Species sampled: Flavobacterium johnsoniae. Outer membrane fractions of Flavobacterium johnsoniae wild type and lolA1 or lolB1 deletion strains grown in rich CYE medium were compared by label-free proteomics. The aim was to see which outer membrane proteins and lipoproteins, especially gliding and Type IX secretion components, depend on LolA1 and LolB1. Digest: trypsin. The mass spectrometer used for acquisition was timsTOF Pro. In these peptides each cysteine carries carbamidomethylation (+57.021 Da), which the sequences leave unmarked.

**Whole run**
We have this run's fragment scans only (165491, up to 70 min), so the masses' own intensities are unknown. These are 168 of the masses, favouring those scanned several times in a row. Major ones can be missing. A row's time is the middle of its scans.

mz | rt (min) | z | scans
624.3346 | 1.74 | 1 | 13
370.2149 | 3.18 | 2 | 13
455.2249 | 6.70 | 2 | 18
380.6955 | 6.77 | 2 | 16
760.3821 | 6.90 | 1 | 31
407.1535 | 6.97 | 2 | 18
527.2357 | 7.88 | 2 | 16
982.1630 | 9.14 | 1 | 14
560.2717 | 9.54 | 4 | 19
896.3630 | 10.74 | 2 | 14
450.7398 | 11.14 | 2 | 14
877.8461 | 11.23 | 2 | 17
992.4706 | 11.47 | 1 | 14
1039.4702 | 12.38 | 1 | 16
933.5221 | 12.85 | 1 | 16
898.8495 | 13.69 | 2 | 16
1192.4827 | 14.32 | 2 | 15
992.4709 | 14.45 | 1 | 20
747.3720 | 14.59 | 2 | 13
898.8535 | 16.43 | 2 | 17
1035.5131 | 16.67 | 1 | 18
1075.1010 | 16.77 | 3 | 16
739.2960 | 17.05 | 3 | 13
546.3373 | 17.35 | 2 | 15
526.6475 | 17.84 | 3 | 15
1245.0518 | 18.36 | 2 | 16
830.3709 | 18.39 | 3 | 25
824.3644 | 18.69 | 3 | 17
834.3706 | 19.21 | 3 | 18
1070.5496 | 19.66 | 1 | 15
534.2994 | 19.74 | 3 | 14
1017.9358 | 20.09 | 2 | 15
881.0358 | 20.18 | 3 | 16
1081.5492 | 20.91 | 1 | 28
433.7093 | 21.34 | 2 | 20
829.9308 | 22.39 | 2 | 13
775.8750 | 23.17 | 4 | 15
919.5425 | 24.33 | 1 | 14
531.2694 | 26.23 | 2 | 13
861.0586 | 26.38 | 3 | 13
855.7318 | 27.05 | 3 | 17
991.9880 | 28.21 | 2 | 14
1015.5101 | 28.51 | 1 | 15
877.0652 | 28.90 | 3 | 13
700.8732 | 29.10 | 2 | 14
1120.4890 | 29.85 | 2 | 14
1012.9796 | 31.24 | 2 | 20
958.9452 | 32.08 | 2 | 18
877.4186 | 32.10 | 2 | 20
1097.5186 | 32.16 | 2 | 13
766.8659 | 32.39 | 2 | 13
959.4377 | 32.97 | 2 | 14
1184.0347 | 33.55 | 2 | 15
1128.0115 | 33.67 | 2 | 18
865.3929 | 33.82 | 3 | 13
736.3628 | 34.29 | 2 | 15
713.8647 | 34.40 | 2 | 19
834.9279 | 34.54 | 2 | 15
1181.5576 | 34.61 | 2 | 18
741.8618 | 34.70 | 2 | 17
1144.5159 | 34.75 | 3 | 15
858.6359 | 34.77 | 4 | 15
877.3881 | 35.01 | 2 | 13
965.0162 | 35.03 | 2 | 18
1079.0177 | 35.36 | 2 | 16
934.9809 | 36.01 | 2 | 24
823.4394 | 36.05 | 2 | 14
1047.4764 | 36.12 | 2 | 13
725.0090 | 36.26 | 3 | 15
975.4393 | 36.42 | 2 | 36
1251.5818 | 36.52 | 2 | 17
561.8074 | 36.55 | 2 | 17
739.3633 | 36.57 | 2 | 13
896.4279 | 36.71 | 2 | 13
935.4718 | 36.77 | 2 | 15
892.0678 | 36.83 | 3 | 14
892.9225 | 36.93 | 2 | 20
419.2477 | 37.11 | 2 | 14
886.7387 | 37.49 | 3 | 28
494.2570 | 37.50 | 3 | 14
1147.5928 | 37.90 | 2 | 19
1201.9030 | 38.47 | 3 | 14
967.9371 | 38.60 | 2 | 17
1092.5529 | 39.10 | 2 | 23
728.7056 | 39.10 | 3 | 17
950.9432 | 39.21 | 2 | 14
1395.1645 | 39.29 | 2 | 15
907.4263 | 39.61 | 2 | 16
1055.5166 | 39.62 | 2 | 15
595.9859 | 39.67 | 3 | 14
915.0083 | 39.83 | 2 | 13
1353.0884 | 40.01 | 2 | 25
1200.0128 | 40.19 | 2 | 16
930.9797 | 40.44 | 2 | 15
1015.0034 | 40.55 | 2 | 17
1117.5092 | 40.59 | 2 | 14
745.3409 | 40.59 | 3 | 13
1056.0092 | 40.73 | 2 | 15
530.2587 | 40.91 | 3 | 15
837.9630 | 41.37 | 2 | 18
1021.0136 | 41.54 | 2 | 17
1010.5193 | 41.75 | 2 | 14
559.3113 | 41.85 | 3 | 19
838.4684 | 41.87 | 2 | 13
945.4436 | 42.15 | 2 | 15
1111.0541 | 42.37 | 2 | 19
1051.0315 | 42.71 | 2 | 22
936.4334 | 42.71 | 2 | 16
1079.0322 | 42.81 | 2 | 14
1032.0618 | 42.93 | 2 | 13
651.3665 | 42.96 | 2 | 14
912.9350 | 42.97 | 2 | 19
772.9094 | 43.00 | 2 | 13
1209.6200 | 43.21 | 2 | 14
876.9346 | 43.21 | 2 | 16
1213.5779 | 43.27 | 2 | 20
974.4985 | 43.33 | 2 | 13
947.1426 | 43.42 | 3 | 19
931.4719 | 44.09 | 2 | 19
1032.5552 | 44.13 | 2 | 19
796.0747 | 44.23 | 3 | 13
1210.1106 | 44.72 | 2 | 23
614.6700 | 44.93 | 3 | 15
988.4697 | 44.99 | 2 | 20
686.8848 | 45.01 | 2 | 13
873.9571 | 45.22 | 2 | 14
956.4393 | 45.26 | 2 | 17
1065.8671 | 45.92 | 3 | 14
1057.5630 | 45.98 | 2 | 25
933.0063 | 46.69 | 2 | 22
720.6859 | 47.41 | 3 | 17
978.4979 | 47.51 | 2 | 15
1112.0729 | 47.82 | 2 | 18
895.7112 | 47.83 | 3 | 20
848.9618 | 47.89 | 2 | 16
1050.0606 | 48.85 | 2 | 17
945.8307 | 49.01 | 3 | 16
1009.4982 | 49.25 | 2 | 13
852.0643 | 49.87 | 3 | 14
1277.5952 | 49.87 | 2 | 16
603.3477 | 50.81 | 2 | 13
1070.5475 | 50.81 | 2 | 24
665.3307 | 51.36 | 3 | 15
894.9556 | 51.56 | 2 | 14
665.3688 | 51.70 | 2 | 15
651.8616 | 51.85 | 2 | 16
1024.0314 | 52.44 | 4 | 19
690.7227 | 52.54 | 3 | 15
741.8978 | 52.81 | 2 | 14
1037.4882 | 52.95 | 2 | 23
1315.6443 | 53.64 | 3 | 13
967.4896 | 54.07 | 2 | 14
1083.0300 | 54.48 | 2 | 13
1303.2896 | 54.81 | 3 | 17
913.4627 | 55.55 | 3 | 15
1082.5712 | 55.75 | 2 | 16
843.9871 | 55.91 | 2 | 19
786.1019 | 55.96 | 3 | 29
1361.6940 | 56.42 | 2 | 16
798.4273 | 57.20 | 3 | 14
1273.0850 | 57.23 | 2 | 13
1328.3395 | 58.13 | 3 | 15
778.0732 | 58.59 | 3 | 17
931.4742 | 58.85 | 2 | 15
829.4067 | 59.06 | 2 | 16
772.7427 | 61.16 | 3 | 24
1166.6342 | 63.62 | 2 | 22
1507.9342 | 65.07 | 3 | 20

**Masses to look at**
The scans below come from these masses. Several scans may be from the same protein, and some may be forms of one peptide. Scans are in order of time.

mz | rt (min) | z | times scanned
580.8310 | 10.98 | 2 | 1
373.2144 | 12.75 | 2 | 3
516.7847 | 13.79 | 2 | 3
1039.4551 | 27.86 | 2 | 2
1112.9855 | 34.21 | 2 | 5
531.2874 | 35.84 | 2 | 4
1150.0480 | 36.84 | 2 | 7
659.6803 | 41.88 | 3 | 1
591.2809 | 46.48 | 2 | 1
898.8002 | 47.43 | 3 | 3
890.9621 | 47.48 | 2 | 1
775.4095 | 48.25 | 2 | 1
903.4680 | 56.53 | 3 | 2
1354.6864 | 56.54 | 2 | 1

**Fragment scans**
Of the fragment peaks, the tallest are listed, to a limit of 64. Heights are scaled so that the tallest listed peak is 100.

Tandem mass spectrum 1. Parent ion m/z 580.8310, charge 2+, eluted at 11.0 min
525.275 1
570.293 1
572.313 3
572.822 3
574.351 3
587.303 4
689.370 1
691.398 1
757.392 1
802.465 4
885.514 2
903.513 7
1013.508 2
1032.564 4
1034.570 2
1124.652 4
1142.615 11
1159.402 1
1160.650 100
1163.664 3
Peptide: KETLDKGLEK (confidence 0.99)
Protein: Signal recognition particle receptor FtsY (ftsY, A0A1M6WQJ9)
What each peak is:
525.275 1 none
570.293 1 none
572.313 3 prec-NH3++
572.822 3 none
574.351 3 y5
587.303 4 b5
689.370 1 y6
691.398 1 none
757.392 1 none
802.465 4 y7
885.514 2 b8
903.513 7 y8
1013.508 2 none
1032.564 4 y9
1034.570 2 none
1124.652 4 none
1142.615 11 none
1159.402 1 none
1160.650 100 prec
1163.664 3 none

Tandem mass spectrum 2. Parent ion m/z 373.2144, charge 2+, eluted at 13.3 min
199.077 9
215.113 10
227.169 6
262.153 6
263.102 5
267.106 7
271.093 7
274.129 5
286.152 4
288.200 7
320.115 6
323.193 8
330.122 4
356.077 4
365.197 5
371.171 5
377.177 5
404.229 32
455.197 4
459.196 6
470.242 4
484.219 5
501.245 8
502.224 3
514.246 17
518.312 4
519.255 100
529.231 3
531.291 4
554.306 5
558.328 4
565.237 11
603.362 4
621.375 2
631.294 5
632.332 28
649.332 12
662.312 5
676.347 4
Peptide: IIDTAGR (confidence 0.55) or LIDTAGR (confidence 0.20)
These differ only by I and L, which have the same mass.
Protein: Signal recognition particle receptor FtsY (ftsY, A0A1M6WQJ9), if the peptide is right
What each peak is (top candidate):
199.077 9 none
215.113 10 y2-NH3
227.169 6 none
262.153 6 none
263.102 5 none
267.106 7 none
271.093 7 none
274.129 5 none
286.152 4 y3-NH3
288.200 7 none
320.115 6 none
323.193 8 none
330.122 4 none
356.077 4 none
365.197 5 none
371.171 5 none
377.177 5 none
404.229 32 y4
455.197 4 none
459.196 6 none
470.242 4 none
484.219 5 none
501.245 8 y5-H2O
502.224 3 y5-NH3
514.246 17 none
518.312 4 none
519.255 100 y5
529.231 3 none
531.291 4 none
554.306 5 none
558.328 4 none
565.237 11 none
603.362 4 none
621.375 2 none
631.294 5 none
632.332 28 y6
649.332 12 none
662.312 5 none
676.347 4 none

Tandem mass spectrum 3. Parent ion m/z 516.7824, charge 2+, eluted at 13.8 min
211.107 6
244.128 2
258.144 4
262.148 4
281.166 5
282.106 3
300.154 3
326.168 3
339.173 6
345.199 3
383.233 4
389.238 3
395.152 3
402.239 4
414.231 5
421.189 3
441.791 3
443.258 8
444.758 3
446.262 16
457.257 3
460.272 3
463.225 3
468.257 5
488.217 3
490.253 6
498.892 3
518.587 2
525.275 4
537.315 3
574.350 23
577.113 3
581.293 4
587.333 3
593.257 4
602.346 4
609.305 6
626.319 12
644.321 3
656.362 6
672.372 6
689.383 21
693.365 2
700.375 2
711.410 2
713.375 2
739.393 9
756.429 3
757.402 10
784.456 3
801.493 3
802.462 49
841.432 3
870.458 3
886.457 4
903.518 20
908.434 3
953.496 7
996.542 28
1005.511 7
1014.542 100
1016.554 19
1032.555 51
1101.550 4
Compared with scan 1, the neutral mass is about 128.10 Da lighter. Recurring here: scan 1's y5, y6, y7 and y8. Moved by the same mass: scan 1's b8 to 757.40 (b7 here).
Peptide: ETLDKGLEK (confidence 0.99)
Protein: Signal recognition particle receptor FtsY (ftsY, A0A1M6WQJ9)
What each peak is:
211.107 6 none
244.128 2 none
258.144 4 y2-H2O
262.148 4 none
281.166 5 none
282.106 3 none
300.154 3 int GLE
326.168 3 b3-H2O
339.173 6 none
345.199 3 y6++
383.233 4 none
389.238 3 y3
395.152 3 none
402.239 4 none
414.231 5 int LDKG
421.189 3 none
441.791 3 none
443.258 8 y8-H2O++
444.758 3 none
446.262 16 y4
457.257 3 none
460.272 3 none
463.225 3 none
468.257 5 none
488.217 3 none
490.253 6 none
498.892 3 none
518.587 2 none
525.275 4 none
537.315 3 none
574.350 23 y5
577.113 3 none
581.293 4 none
587.333 3 none
593.257 4 none
602.346 4 none
609.305 6 none
626.319 12 b6-H2O
644.321 3 b6
656.362 6 none
672.372 6 none
689.383 21 y6
693.365 2 none
700.375 2 none
711.410 2 none
713.375 2 none
739.393 9 b7-H2O
756.429 3 none
757.402 10 b7
784.456 3 y7-H2O
801.493 3 none
802.462 49 y7
841.432 3 none
870.458 3 none
886.457 4 b8
903.518 20 y8
908.434 3 none
953.496 7 none
996.542 28 none
1005.511 7 none
1014.542 100 none
1016.554 19 none
1032.555 51 prec
1101.550 4 none

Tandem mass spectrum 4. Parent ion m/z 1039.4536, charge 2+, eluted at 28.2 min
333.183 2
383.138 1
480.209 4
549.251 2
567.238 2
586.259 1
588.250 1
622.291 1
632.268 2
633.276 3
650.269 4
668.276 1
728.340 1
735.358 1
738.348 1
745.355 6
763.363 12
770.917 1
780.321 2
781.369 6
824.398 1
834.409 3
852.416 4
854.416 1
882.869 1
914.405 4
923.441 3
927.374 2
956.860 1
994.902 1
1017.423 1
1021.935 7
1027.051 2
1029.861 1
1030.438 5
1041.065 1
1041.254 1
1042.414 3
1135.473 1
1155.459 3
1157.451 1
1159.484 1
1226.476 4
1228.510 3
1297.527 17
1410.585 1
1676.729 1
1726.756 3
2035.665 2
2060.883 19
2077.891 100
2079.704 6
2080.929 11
Peptide: SYTQSTIAANDFDSDETGR (confidence 0.99)
Protein: DUF6089 domain-containing protein (SAMN05444388_101220, A0A1M5G1Z7)
What each peak is:
333.183 2 y3
383.138 1 none
480.209 4 b4
549.251 2 none
567.238 2 b5
586.259 1 none
588.250 1 none
622.291 1 none
632.268 2 none
633.276 3 none
650.269 4 b6-H2O
668.276 1 b6
728.340 1 none
735.358 1 none
738.348 1 none
745.355 6 none
763.363 12 b7-H2O
770.917 1 none
780.321 2 none
781.369 6 b7
824.398 1 none
834.409 3 b8-H2O
852.416 4 b8
854.416 1 none
882.869 1 none
914.405 4 y17++
923.441 3 b9
927.374 2 none
956.860 1 none
994.902 1 none
1017.423 1 none
1021.935 7 none
1027.051 2 none
1029.861 1 none
1030.438 5 prec-H2O++
1041.065 1 none
1041.254 1 none
1042.414 3 none
1135.473 1 b11-NH3
1155.459 3 y10
1157.451 1 none
1159.484 1 none
1226.476 4 y11
1228.510 3 none
1297.527 17 y12
1410.585 1 none
1676.729 1 none
1726.756 3 y16
2035.665 2 none
2060.883 19 none
2077.891 100 prec
2079.704 6 none
2080.929 11 none

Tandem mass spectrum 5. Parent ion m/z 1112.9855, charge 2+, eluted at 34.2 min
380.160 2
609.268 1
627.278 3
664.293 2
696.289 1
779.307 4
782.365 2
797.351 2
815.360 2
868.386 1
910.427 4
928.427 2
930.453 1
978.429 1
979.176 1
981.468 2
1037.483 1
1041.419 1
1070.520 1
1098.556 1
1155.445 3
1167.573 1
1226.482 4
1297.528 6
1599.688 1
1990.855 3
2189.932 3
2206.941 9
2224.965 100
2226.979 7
Relative to scan 4, the neutral mass is about 147.06 Da heavier. The peaks in common include that scan's y10, y11 and y12. Moved by the same mass: that scan's b4 to 627.28 (b5 here), b7 to 928.43 (b8 here), b9 to 1070.52 (b10 here).
Peptide: FSYTQSTIAANDFDSDETGR (confidence 0.90)
Protein: DUF6089 domain-containing protein (SAMN05444388_101220, A0A1M5G1Z7)
What each peak is:
380.160 2 b3-H2O
609.268 1 b5-H2O
627.278 3 b5
664.293 2 y6
696.289 1 b6-H2O
779.307 4 y7
782.365 2 none
797.351 2 b7-H2O
815.360 2 b7
868.386 1 none
910.427 4 b8-H2O
928.427 2 b8
930.453 1 none
978.429 1 none
979.176 1 none
981.468 2 b9-H2O
1037.483 1 none
1041.419 1 y9
1070.520 1 b10
1098.556 1 none
1155.445 3 y10
1167.573 1 none
1226.482 4 y11
1297.528 6 y12
1599.688 1 none
1990.855 3 y18
2189.932 3 none
2206.941 9 none
2224.965 100 prec
2226.979 7 none

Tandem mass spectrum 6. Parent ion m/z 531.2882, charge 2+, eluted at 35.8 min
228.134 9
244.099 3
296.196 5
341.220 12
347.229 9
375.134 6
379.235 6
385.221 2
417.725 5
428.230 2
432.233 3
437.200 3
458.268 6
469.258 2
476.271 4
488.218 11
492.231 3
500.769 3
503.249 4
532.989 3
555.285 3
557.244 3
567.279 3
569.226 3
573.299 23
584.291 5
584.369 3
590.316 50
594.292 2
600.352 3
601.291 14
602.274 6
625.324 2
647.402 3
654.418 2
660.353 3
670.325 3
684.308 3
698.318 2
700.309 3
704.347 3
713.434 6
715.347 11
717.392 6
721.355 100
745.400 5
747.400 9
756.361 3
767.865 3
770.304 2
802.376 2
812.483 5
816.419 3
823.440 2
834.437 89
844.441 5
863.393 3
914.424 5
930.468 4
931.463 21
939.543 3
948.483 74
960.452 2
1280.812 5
Peptide: INLMNELSK (confidence 0.99)
Protein: Signal recognition particle receptor FtsY (ftsY, A0A1M6WQJ9)
What each peak is:
228.134 9 b2
244.099 3 none
296.196 5 none
341.220 12 b3
347.229 9 y3
375.134 6 int MNE
379.235 6 none
385.221 2 none
417.725 5 y7++
428.230 2 none
432.233 3 none
437.200 3 none
458.268 6 none
469.258 2 none
476.271 4 y4
488.218 11 int LMNE
492.231 3 none
500.769 3 none
503.249 4 none
532.989 3 none
555.285 3 none
557.244 3 none
567.279 3 none
569.226 3 none
573.299 23 none
584.291 5 none
584.369 3 none
590.316 50 y5
594.292 2 none
600.352 3 none
601.291 14 none
602.274 6 none
625.324 2 none
647.402 3 none
654.418 2 none
660.353 3 none
670.325 3 none
684.308 3 none
698.318 2 b6-NH3
700.309 3 none
704.347 3 none
713.434 6 none
715.347 11 b6
717.392 6 none
721.355 100 y6
745.400 5 none
747.400 9 none
756.361 3 none
767.865 3 none
770.304 2 none
802.376 2 none
812.483 5 none
816.419 3 y7-H2O
823.440 2 none
834.437 89 y7
844.441 5 none
863.393 3 none
914.424 5 none
930.468 4 y8-H2O
931.463 21 y8-NH3
939.543 3 none
948.483 74 y8
960.452 2 none
1280.812 5 none

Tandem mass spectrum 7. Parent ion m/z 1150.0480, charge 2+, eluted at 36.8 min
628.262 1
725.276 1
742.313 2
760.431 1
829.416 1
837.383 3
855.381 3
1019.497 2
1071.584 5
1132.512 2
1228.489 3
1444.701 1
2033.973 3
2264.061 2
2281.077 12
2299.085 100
Peptide: YTFTDNIDGSNPNTSNANILK (confidence 0.60)
Protein: DUF6089 domain-containing protein (SAMN05444388_101220, A0A1M5G1Z7), if the peptide is right
What each peak is:
628.262 1 b5
725.276 1 b6-NH3
742.313 2 b6
760.431 1 none
829.416 1 none
837.383 3 b7-H2O
855.381 3 b7
1019.497 2 none
1071.584 5 y10
1132.512 2 none
1228.489 3 b11
1444.701 1 y14
2033.973 3 none
2264.061 2 none
2281.077 12 none
2299.085 100 prec

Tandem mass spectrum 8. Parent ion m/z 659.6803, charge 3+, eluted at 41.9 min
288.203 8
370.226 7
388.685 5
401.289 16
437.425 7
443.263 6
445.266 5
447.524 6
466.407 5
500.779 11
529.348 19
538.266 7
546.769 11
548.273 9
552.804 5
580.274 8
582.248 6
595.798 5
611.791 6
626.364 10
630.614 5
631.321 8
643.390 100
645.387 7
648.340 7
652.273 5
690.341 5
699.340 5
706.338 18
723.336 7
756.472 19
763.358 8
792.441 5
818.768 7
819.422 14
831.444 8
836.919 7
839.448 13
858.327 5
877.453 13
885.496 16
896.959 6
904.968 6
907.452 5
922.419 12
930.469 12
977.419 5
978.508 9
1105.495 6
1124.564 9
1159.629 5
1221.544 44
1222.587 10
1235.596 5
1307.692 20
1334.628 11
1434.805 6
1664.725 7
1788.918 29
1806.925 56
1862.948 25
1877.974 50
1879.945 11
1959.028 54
Peptide: VAEDKYLGTDELNQILR (confidence 0.99)
Protein: Signal recognition particle receptor FtsY (ftsY, A0A1M6WQJ9)
What each peak is:
288.203 8 y2
370.226 7 y6-NH3++
388.685 5 none
401.289 16 y3
437.425 7 none
443.263 6 y7++
445.266 5 none
447.524 6 none
466.407 5 none
500.779 11 y8++
529.348 19 y4
538.266 7 none
546.769 11 b10++
548.273 9 none
552.804 5 none
580.274 8 none
582.248 6 none
595.798 5 none
611.791 6 none
626.364 10 y5-NH3
630.614 5 none
631.321 8 none
643.390 100 y5
645.387 7 none
648.340 7 none
652.273 5 none
690.341 5 none
699.340 5 none
706.338 18 b6
723.336 7 none
756.472 19 y6
763.358 8 none
792.441 5 none
818.768 7 none
819.422 14 b7
831.444 8 none
836.919 7 b15-NH3++
839.448 13 y14++
858.327 5 none
877.453 13 none
885.496 16 none
896.959 6 none
904.968 6 none
907.452 5 none
922.419 12 none
930.469 12 y16-H2O++
977.419 5 none
978.508 9 none
1105.495 6 none
1124.564 9 none
1159.629 5 none
1221.544 44 b11
1222.587 10 none
1235.596 5 none
1307.692 20 none
1334.628 11 b12
1434.805 6 none
1664.725 7 none
1788.918 29 y15-H2O
1806.925 56 y15
1862.948 25 none
1877.974 50 y16
1879.945 11 none
1959.028 54 none

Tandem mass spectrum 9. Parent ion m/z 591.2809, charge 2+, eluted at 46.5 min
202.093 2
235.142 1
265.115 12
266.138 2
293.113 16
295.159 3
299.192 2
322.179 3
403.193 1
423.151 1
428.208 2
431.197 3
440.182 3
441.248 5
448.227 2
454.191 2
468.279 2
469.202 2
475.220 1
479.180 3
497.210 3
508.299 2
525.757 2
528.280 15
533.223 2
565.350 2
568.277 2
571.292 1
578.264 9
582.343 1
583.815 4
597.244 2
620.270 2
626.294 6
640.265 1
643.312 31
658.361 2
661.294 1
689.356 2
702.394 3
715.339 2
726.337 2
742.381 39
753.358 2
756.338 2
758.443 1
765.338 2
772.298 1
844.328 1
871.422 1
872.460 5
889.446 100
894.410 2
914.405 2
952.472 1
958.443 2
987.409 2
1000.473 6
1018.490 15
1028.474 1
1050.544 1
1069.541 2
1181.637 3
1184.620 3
Peptide: YEFVDSFFK (confidence 0.99)
Protein: Signal recognition particle receptor FtsY (ftsY, A0A1M6WQJ9)
What each peak is:
202.093 2 none
235.142 1 none
265.115 12 a2
266.138 2 none
293.113 16 b2
295.159 3 none
299.192 2 none
322.179 3 none
403.193 1 none
423.151 1 none
428.208 2 none
431.197 3 none
440.182 3 b3
441.248 5 y3
448.227 2 none
454.191 2 none
468.279 2 none
469.202 2 none
475.220 1 none
479.180 3 none
497.210 3 none
508.299 2 none
525.757 2 none
528.280 15 y4
533.223 2 none
565.350 2 none
568.277 2 none
571.292 1 none
578.264 9 none
582.343 1 none
583.815 4 none
597.244 2 none
620.270 2 none
626.294 6 none
640.265 1 none
643.312 31 y5
658.361 2 none
661.294 1 none
689.356 2 none
702.394 3 none
715.339 2 none
726.337 2 none
742.381 39 y6
753.358 2 none
756.338 2 none
758.443 1 none
765.338 2 none
772.298 1 none
844.328 1 none
871.422 1 y7-H2O
872.460 5 none
889.446 100 y7
894.410 2 none
914.405 2 none
952.472 1 none
958.443 2 none
987.409 2 none
1000.473 6 y8-H2O
1018.490 15 y8
1028.474 1 none
1050.544 1 none
1069.541 2 none
1181.637 3 none
1184.620 3 none

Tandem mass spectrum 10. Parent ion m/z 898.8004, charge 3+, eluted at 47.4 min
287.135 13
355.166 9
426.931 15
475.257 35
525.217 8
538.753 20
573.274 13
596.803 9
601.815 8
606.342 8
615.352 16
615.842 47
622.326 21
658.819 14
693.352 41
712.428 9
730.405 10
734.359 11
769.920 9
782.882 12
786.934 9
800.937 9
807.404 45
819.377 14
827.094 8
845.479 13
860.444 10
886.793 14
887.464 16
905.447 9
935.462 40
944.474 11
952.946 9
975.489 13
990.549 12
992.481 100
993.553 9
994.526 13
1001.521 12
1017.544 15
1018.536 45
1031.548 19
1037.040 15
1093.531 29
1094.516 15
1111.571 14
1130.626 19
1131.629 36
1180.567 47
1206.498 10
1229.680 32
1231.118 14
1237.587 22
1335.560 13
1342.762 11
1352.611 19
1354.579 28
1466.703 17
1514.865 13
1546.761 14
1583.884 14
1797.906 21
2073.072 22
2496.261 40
Peptide: VVADAPHDVLLVLDGSTGQNAFEQAK (confidence 0.99)
Protein: Signal recognition particle receptor FtsY (ftsY, A0A1M6WQJ9)
What each peak is:
287.135 13 int TGQ
355.166 9 int ADAP
426.931 15 none
475.257 35 y4
525.217 8 none
538.753 20 y10-NH3++
573.274 13 none
596.803 9 none
601.815 8 none
606.342 8 b12-H2O++
615.352 16 b12++
615.842 47 none
622.326 21 y5
658.819 14 none
693.352 41 y6
712.428 9 none
730.405 10 none
734.359 11 none
769.920 9 none
782.882 12 y15++
786.934 9 none
800.937 9 none
807.404 45 y7
819.377 14 none
827.094 8 none
845.479 13 none
860.444 10 none
886.793 14 none
887.464 16 y17-NH3++
905.447 9 none
935.462 40 y8
944.474 11 none
952.946 9 none
975.489 13 none
990.549 12 none
992.481 100 y9
993.553 9 none
994.526 13 none
1001.521 12 b20++
1017.544 15 b10
1018.536 45 none
1031.548 19 none
1037.040 15 b21++
1093.531 29 y10
1094.516 15 none
1111.571 14 y21-NH3++
1130.626 19 b11
1131.629 36 none
1180.567 47 y11
1206.498 10 none
1229.680 32 b12
1231.118 14 none
1237.587 22 y12
1335.560 13 none
1342.762 11 b13
1352.611 19 y13
1354.579 28 none
1466.703 17 none
1514.865 13 none
1546.761 14 y15-H2O
1583.884 14 none
1797.906 21 none
2073.072 22 b21
2496.261 40 y24

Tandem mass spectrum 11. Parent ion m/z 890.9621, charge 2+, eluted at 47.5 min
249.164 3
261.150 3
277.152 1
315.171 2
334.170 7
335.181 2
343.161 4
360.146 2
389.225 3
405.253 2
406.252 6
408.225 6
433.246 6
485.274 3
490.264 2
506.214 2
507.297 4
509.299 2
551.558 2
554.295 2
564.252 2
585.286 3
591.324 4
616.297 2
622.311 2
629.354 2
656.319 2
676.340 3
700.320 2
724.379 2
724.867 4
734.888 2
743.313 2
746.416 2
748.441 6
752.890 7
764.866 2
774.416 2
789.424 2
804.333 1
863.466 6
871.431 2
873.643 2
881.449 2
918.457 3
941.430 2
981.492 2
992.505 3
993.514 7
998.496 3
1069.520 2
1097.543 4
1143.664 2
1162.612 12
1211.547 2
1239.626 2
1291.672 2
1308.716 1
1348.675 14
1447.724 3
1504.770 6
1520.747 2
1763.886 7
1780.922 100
Peptide: YIGVGEGIEDLQVFNK (confidence 0.99)
Protein: Signal recognition particle receptor FtsY (ftsY, A0A1M6WQJ9)
What each peak is:
249.164 3 a2
261.150 3 none
277.152 1 b2
315.171 2 none
334.170 7 b3
335.181 2 none
343.161 4 int GVGE
360.146 2 none
389.225 3 none
405.253 2 a4
406.252 6 none
408.225 6 y3
433.246 6 b4
485.274 3 none
490.264 2 b5
506.214 2 none
507.297 4 y4
509.299 2 none
551.558 2 none
554.295 2 none
564.252 2 none
585.286 3 none
591.324 4 none
616.297 2 none
622.311 2 none
629.354 2 none
656.319 2 none
676.340 3 b7
700.320 2 none
724.379 2 y13++
724.867 4 none
734.888 2 none
743.313 2 none
746.416 2 none
748.441 6 y6
752.890 7 y14++
764.866 2 none
774.416 2 none
789.424 2 b8
804.333 1 none
863.466 6 y7
871.431 2 none
873.643 2 none
881.449 2 none
918.457 3 b9
941.430 2 none
981.492 2 none
992.505 3 y8
993.514 7 none
998.496 3 none
1069.520 2 none
1097.543 4 none
1143.664 2 none
1162.612 12 y10
1211.547 2 none
1239.626 2 none
1291.672 2 y11
1308.716 1 none
1348.675 14 y12
1447.724 3 y13
1504.770 6 y14
1520.747 2 b14
1763.886 7 none
1780.922 100 prec

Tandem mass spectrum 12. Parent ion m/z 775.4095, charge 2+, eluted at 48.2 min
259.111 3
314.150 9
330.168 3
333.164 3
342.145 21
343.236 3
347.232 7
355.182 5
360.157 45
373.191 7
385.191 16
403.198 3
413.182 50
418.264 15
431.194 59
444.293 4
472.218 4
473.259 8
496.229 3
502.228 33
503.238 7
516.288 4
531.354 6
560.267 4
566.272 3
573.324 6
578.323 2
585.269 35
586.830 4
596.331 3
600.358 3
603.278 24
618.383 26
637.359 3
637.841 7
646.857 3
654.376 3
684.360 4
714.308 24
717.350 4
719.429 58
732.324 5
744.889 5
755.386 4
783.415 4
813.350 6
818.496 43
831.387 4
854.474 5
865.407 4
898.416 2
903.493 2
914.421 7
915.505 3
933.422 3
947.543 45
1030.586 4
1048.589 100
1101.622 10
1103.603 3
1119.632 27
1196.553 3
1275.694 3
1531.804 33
Peptide: [Gln->pyro-Glu]-QFTAATEVTSLAVTK (confidence 0.99)
Protein: Signal recognition particle receptor FtsY (ftsY, A0A1M6WQJ9)
What each peak is:
259.111 3 b2
314.150 9 none
330.168 3 int TEV
333.164 3 none
342.145 21 b3-H2O
343.236 3 none
347.232 7 y3
355.182 5 none
360.157 45 b3
373.191 7 none
385.191 16 none
403.198 3 a4
413.182 50 b4-H2O
418.264 15 y4
431.194 59 b4
444.293 4 none
472.218 4 none
473.259 8 none
496.229 3 none
502.228 33 b5
503.238 7 none
516.288 4 y10-NH3++
531.354 6 y5
560.267 4 none
566.272 3 none
573.324 6 none
578.323 2 none
585.269 35 b6-H2O
586.830 4 y12-H2O++
596.331 3 none
600.358 3 none
603.278 24 b6
618.383 26 y6
637.359 3 y13-H2O++
637.841 7 y13-NH3++
646.857 3 none
654.376 3 none
684.360 4 none
714.308 24 b7-H2O
717.350 4 none
719.429 58 y7
732.324 5 b7
744.889 5 none
755.386 4 none
783.415 4 none
813.350 6 none
818.496 43 y8
831.387 4 b8
854.474 5 none
865.407 4 none
898.416 2 none
903.493 2 none
914.421 7 b9-H2O
915.505 3 none
933.422 3 none
947.543 45 y9
1030.586 4 y10-H2O
1048.589 100 y10
1101.622 10 y11-H2O
1103.603 3 none
1119.632 27 y11
1196.553 3 none
1275.694 3 none
1531.804 33 none

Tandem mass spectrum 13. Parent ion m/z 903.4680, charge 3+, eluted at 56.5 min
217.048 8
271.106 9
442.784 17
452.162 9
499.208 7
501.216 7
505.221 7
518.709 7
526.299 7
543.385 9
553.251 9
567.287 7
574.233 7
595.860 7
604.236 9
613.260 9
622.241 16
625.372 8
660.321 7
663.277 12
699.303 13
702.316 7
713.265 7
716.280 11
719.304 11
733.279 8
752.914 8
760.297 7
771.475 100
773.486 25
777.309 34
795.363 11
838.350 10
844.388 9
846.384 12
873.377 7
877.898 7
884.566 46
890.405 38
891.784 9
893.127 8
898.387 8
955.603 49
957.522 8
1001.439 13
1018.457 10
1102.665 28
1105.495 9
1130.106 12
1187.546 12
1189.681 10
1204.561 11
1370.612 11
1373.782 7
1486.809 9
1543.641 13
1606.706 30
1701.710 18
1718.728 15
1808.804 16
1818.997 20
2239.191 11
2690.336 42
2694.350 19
Peptide: YSSNPNNIQSVNSNSFAIPMILGIK (confidence 0.99)
Protein: DUF6089 domain-containing protein (SAMN05444388_101220, A0A1M5G1Z7)
What each peak is:
217.048 8 none
271.106 9 none
442.784 17 y8++
452.162 9 none
499.208 7 none
501.216 7 none
505.221 7 none
518.709 7 none
526.299 7 none
543.385 9 y5
553.251 9 none
567.287 7 int PNNIQ
574.233 7 none
595.860 7 none
604.236 9 none
613.260 9 none
622.241 16 none
625.372 8 int PMILGI
660.321 7 none
663.277 12 b6
699.303 13 none
702.316 7 none
713.265 7 none
716.280 11 none
719.304 11 none
733.279 8 none
752.914 8 y14++
760.297 7 b7-NH3
771.475 100 y7
773.486 25 none
777.309 34 b7
795.363 11 none
838.350 10 none
844.388 9 none
846.384 12 none
873.377 7 b8-NH3
877.898 7 none
884.566 46 y8
890.405 38 b8
891.784 9 none
893.127 8 none
898.387 8 none
955.603 49 y9
957.522 8 y18-H2O++
1001.439 13 b9-NH3
1018.457 10 b9
1102.665 28 y10
1105.495 9 b10
1130.106 12 none
1187.546 12 b11-NH3
1189.681 10 y11
1204.561 11 b11
1370.612 11 none
1373.782 7 none
1486.809 9 y14-H2O
1543.641 13 none
1606.706 30 b15
1701.710 18 none
1718.728 15 none
1808.804 16 none
1818.997 20 y17
2239.191 11 y21-H2O
2690.336 42 none
2694.350 19 none

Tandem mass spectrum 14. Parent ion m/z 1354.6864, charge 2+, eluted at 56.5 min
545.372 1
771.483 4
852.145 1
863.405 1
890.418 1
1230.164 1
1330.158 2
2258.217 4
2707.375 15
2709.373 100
Peptide: YSSNPNNIQSVNSNSFAIPMILGIK (confidence 0.60)
Protein: DUF6089 domain-containing protein (SAMN05444388_101220, A0A1M5G1Z7), if the peptide is right
What each peak is:
545.372 1 none
771.483 4 y7
852.145 1 none
863.405 1 none
890.418 1 b8
1230.164 1 none
1330.158 2 none
2258.217 4 none
2707.375 15 none
2709.373 100 none

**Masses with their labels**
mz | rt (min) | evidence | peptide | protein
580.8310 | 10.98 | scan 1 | KETLDKGLEK | ftsY
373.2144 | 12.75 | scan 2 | IIDTAGR (uncertain) | ftsY, if the peptide is right
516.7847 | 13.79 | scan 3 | ETLDKGLEK | ftsY
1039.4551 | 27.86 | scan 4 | SYTQSTIAANDFDSDETGR | DUF6089 domain-containing protein (A0A1M5G1Z7)
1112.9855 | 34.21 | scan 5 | FSYTQSTIAANDFDSDETGR | DUF6089 domain-containing protein (A0A1M5G1Z7)
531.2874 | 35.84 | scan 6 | INLMNELSK | ftsY
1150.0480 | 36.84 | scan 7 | YTFTDNIDGSNPNTSNANILK (uncertain) | DUF6089 domain-containing protein (A0A1M5G1Z7), if the peptide is right
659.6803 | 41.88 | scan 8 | VAEDKYLGTDELNQILR | ftsY
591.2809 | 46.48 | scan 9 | YEFVDSFFK | ftsY
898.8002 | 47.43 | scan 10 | VVADAPHDVLLVLDGSTGQNAFEQAK | ftsY
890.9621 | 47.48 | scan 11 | YIGVGEGIEDLQVFNK | ftsY
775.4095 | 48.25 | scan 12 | [Gln->pyro-Glu]-QFTAATEVTSLAVTK | ftsY
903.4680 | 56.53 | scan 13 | YSSNPNNIQSVNSNSFAIPMILGIK | DUF6089 domain-containing protein (A0A1M5G1Z7)
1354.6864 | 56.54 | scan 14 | YSSNPNNIQSVNSNSFAIPMILGIK (uncertain) | DUF6089 domain-containing protein (A0A1M5G1Z7), if the peptide is right

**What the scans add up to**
- Scans 1, 3, 6, 8, 9, 10, 11 and 12: 8 peptides of Signal recognition particle receptor FtsY (ftsY, A0A1M6WQJ9). These scans cover residues 13-22, 74-90, 214-222, 230-270 and 293-317 of its 317 residues. Scan 2 may belong here too.
- Scans 4, 5 and 13: 3 peptides of DUF6089 domain-containing protein (SAMN05444388_101220, A0A1M5G1Z7). These scans cover residues 66-85 and 138-162 of its 229 residues. Scans 7 and 14 may belong here too.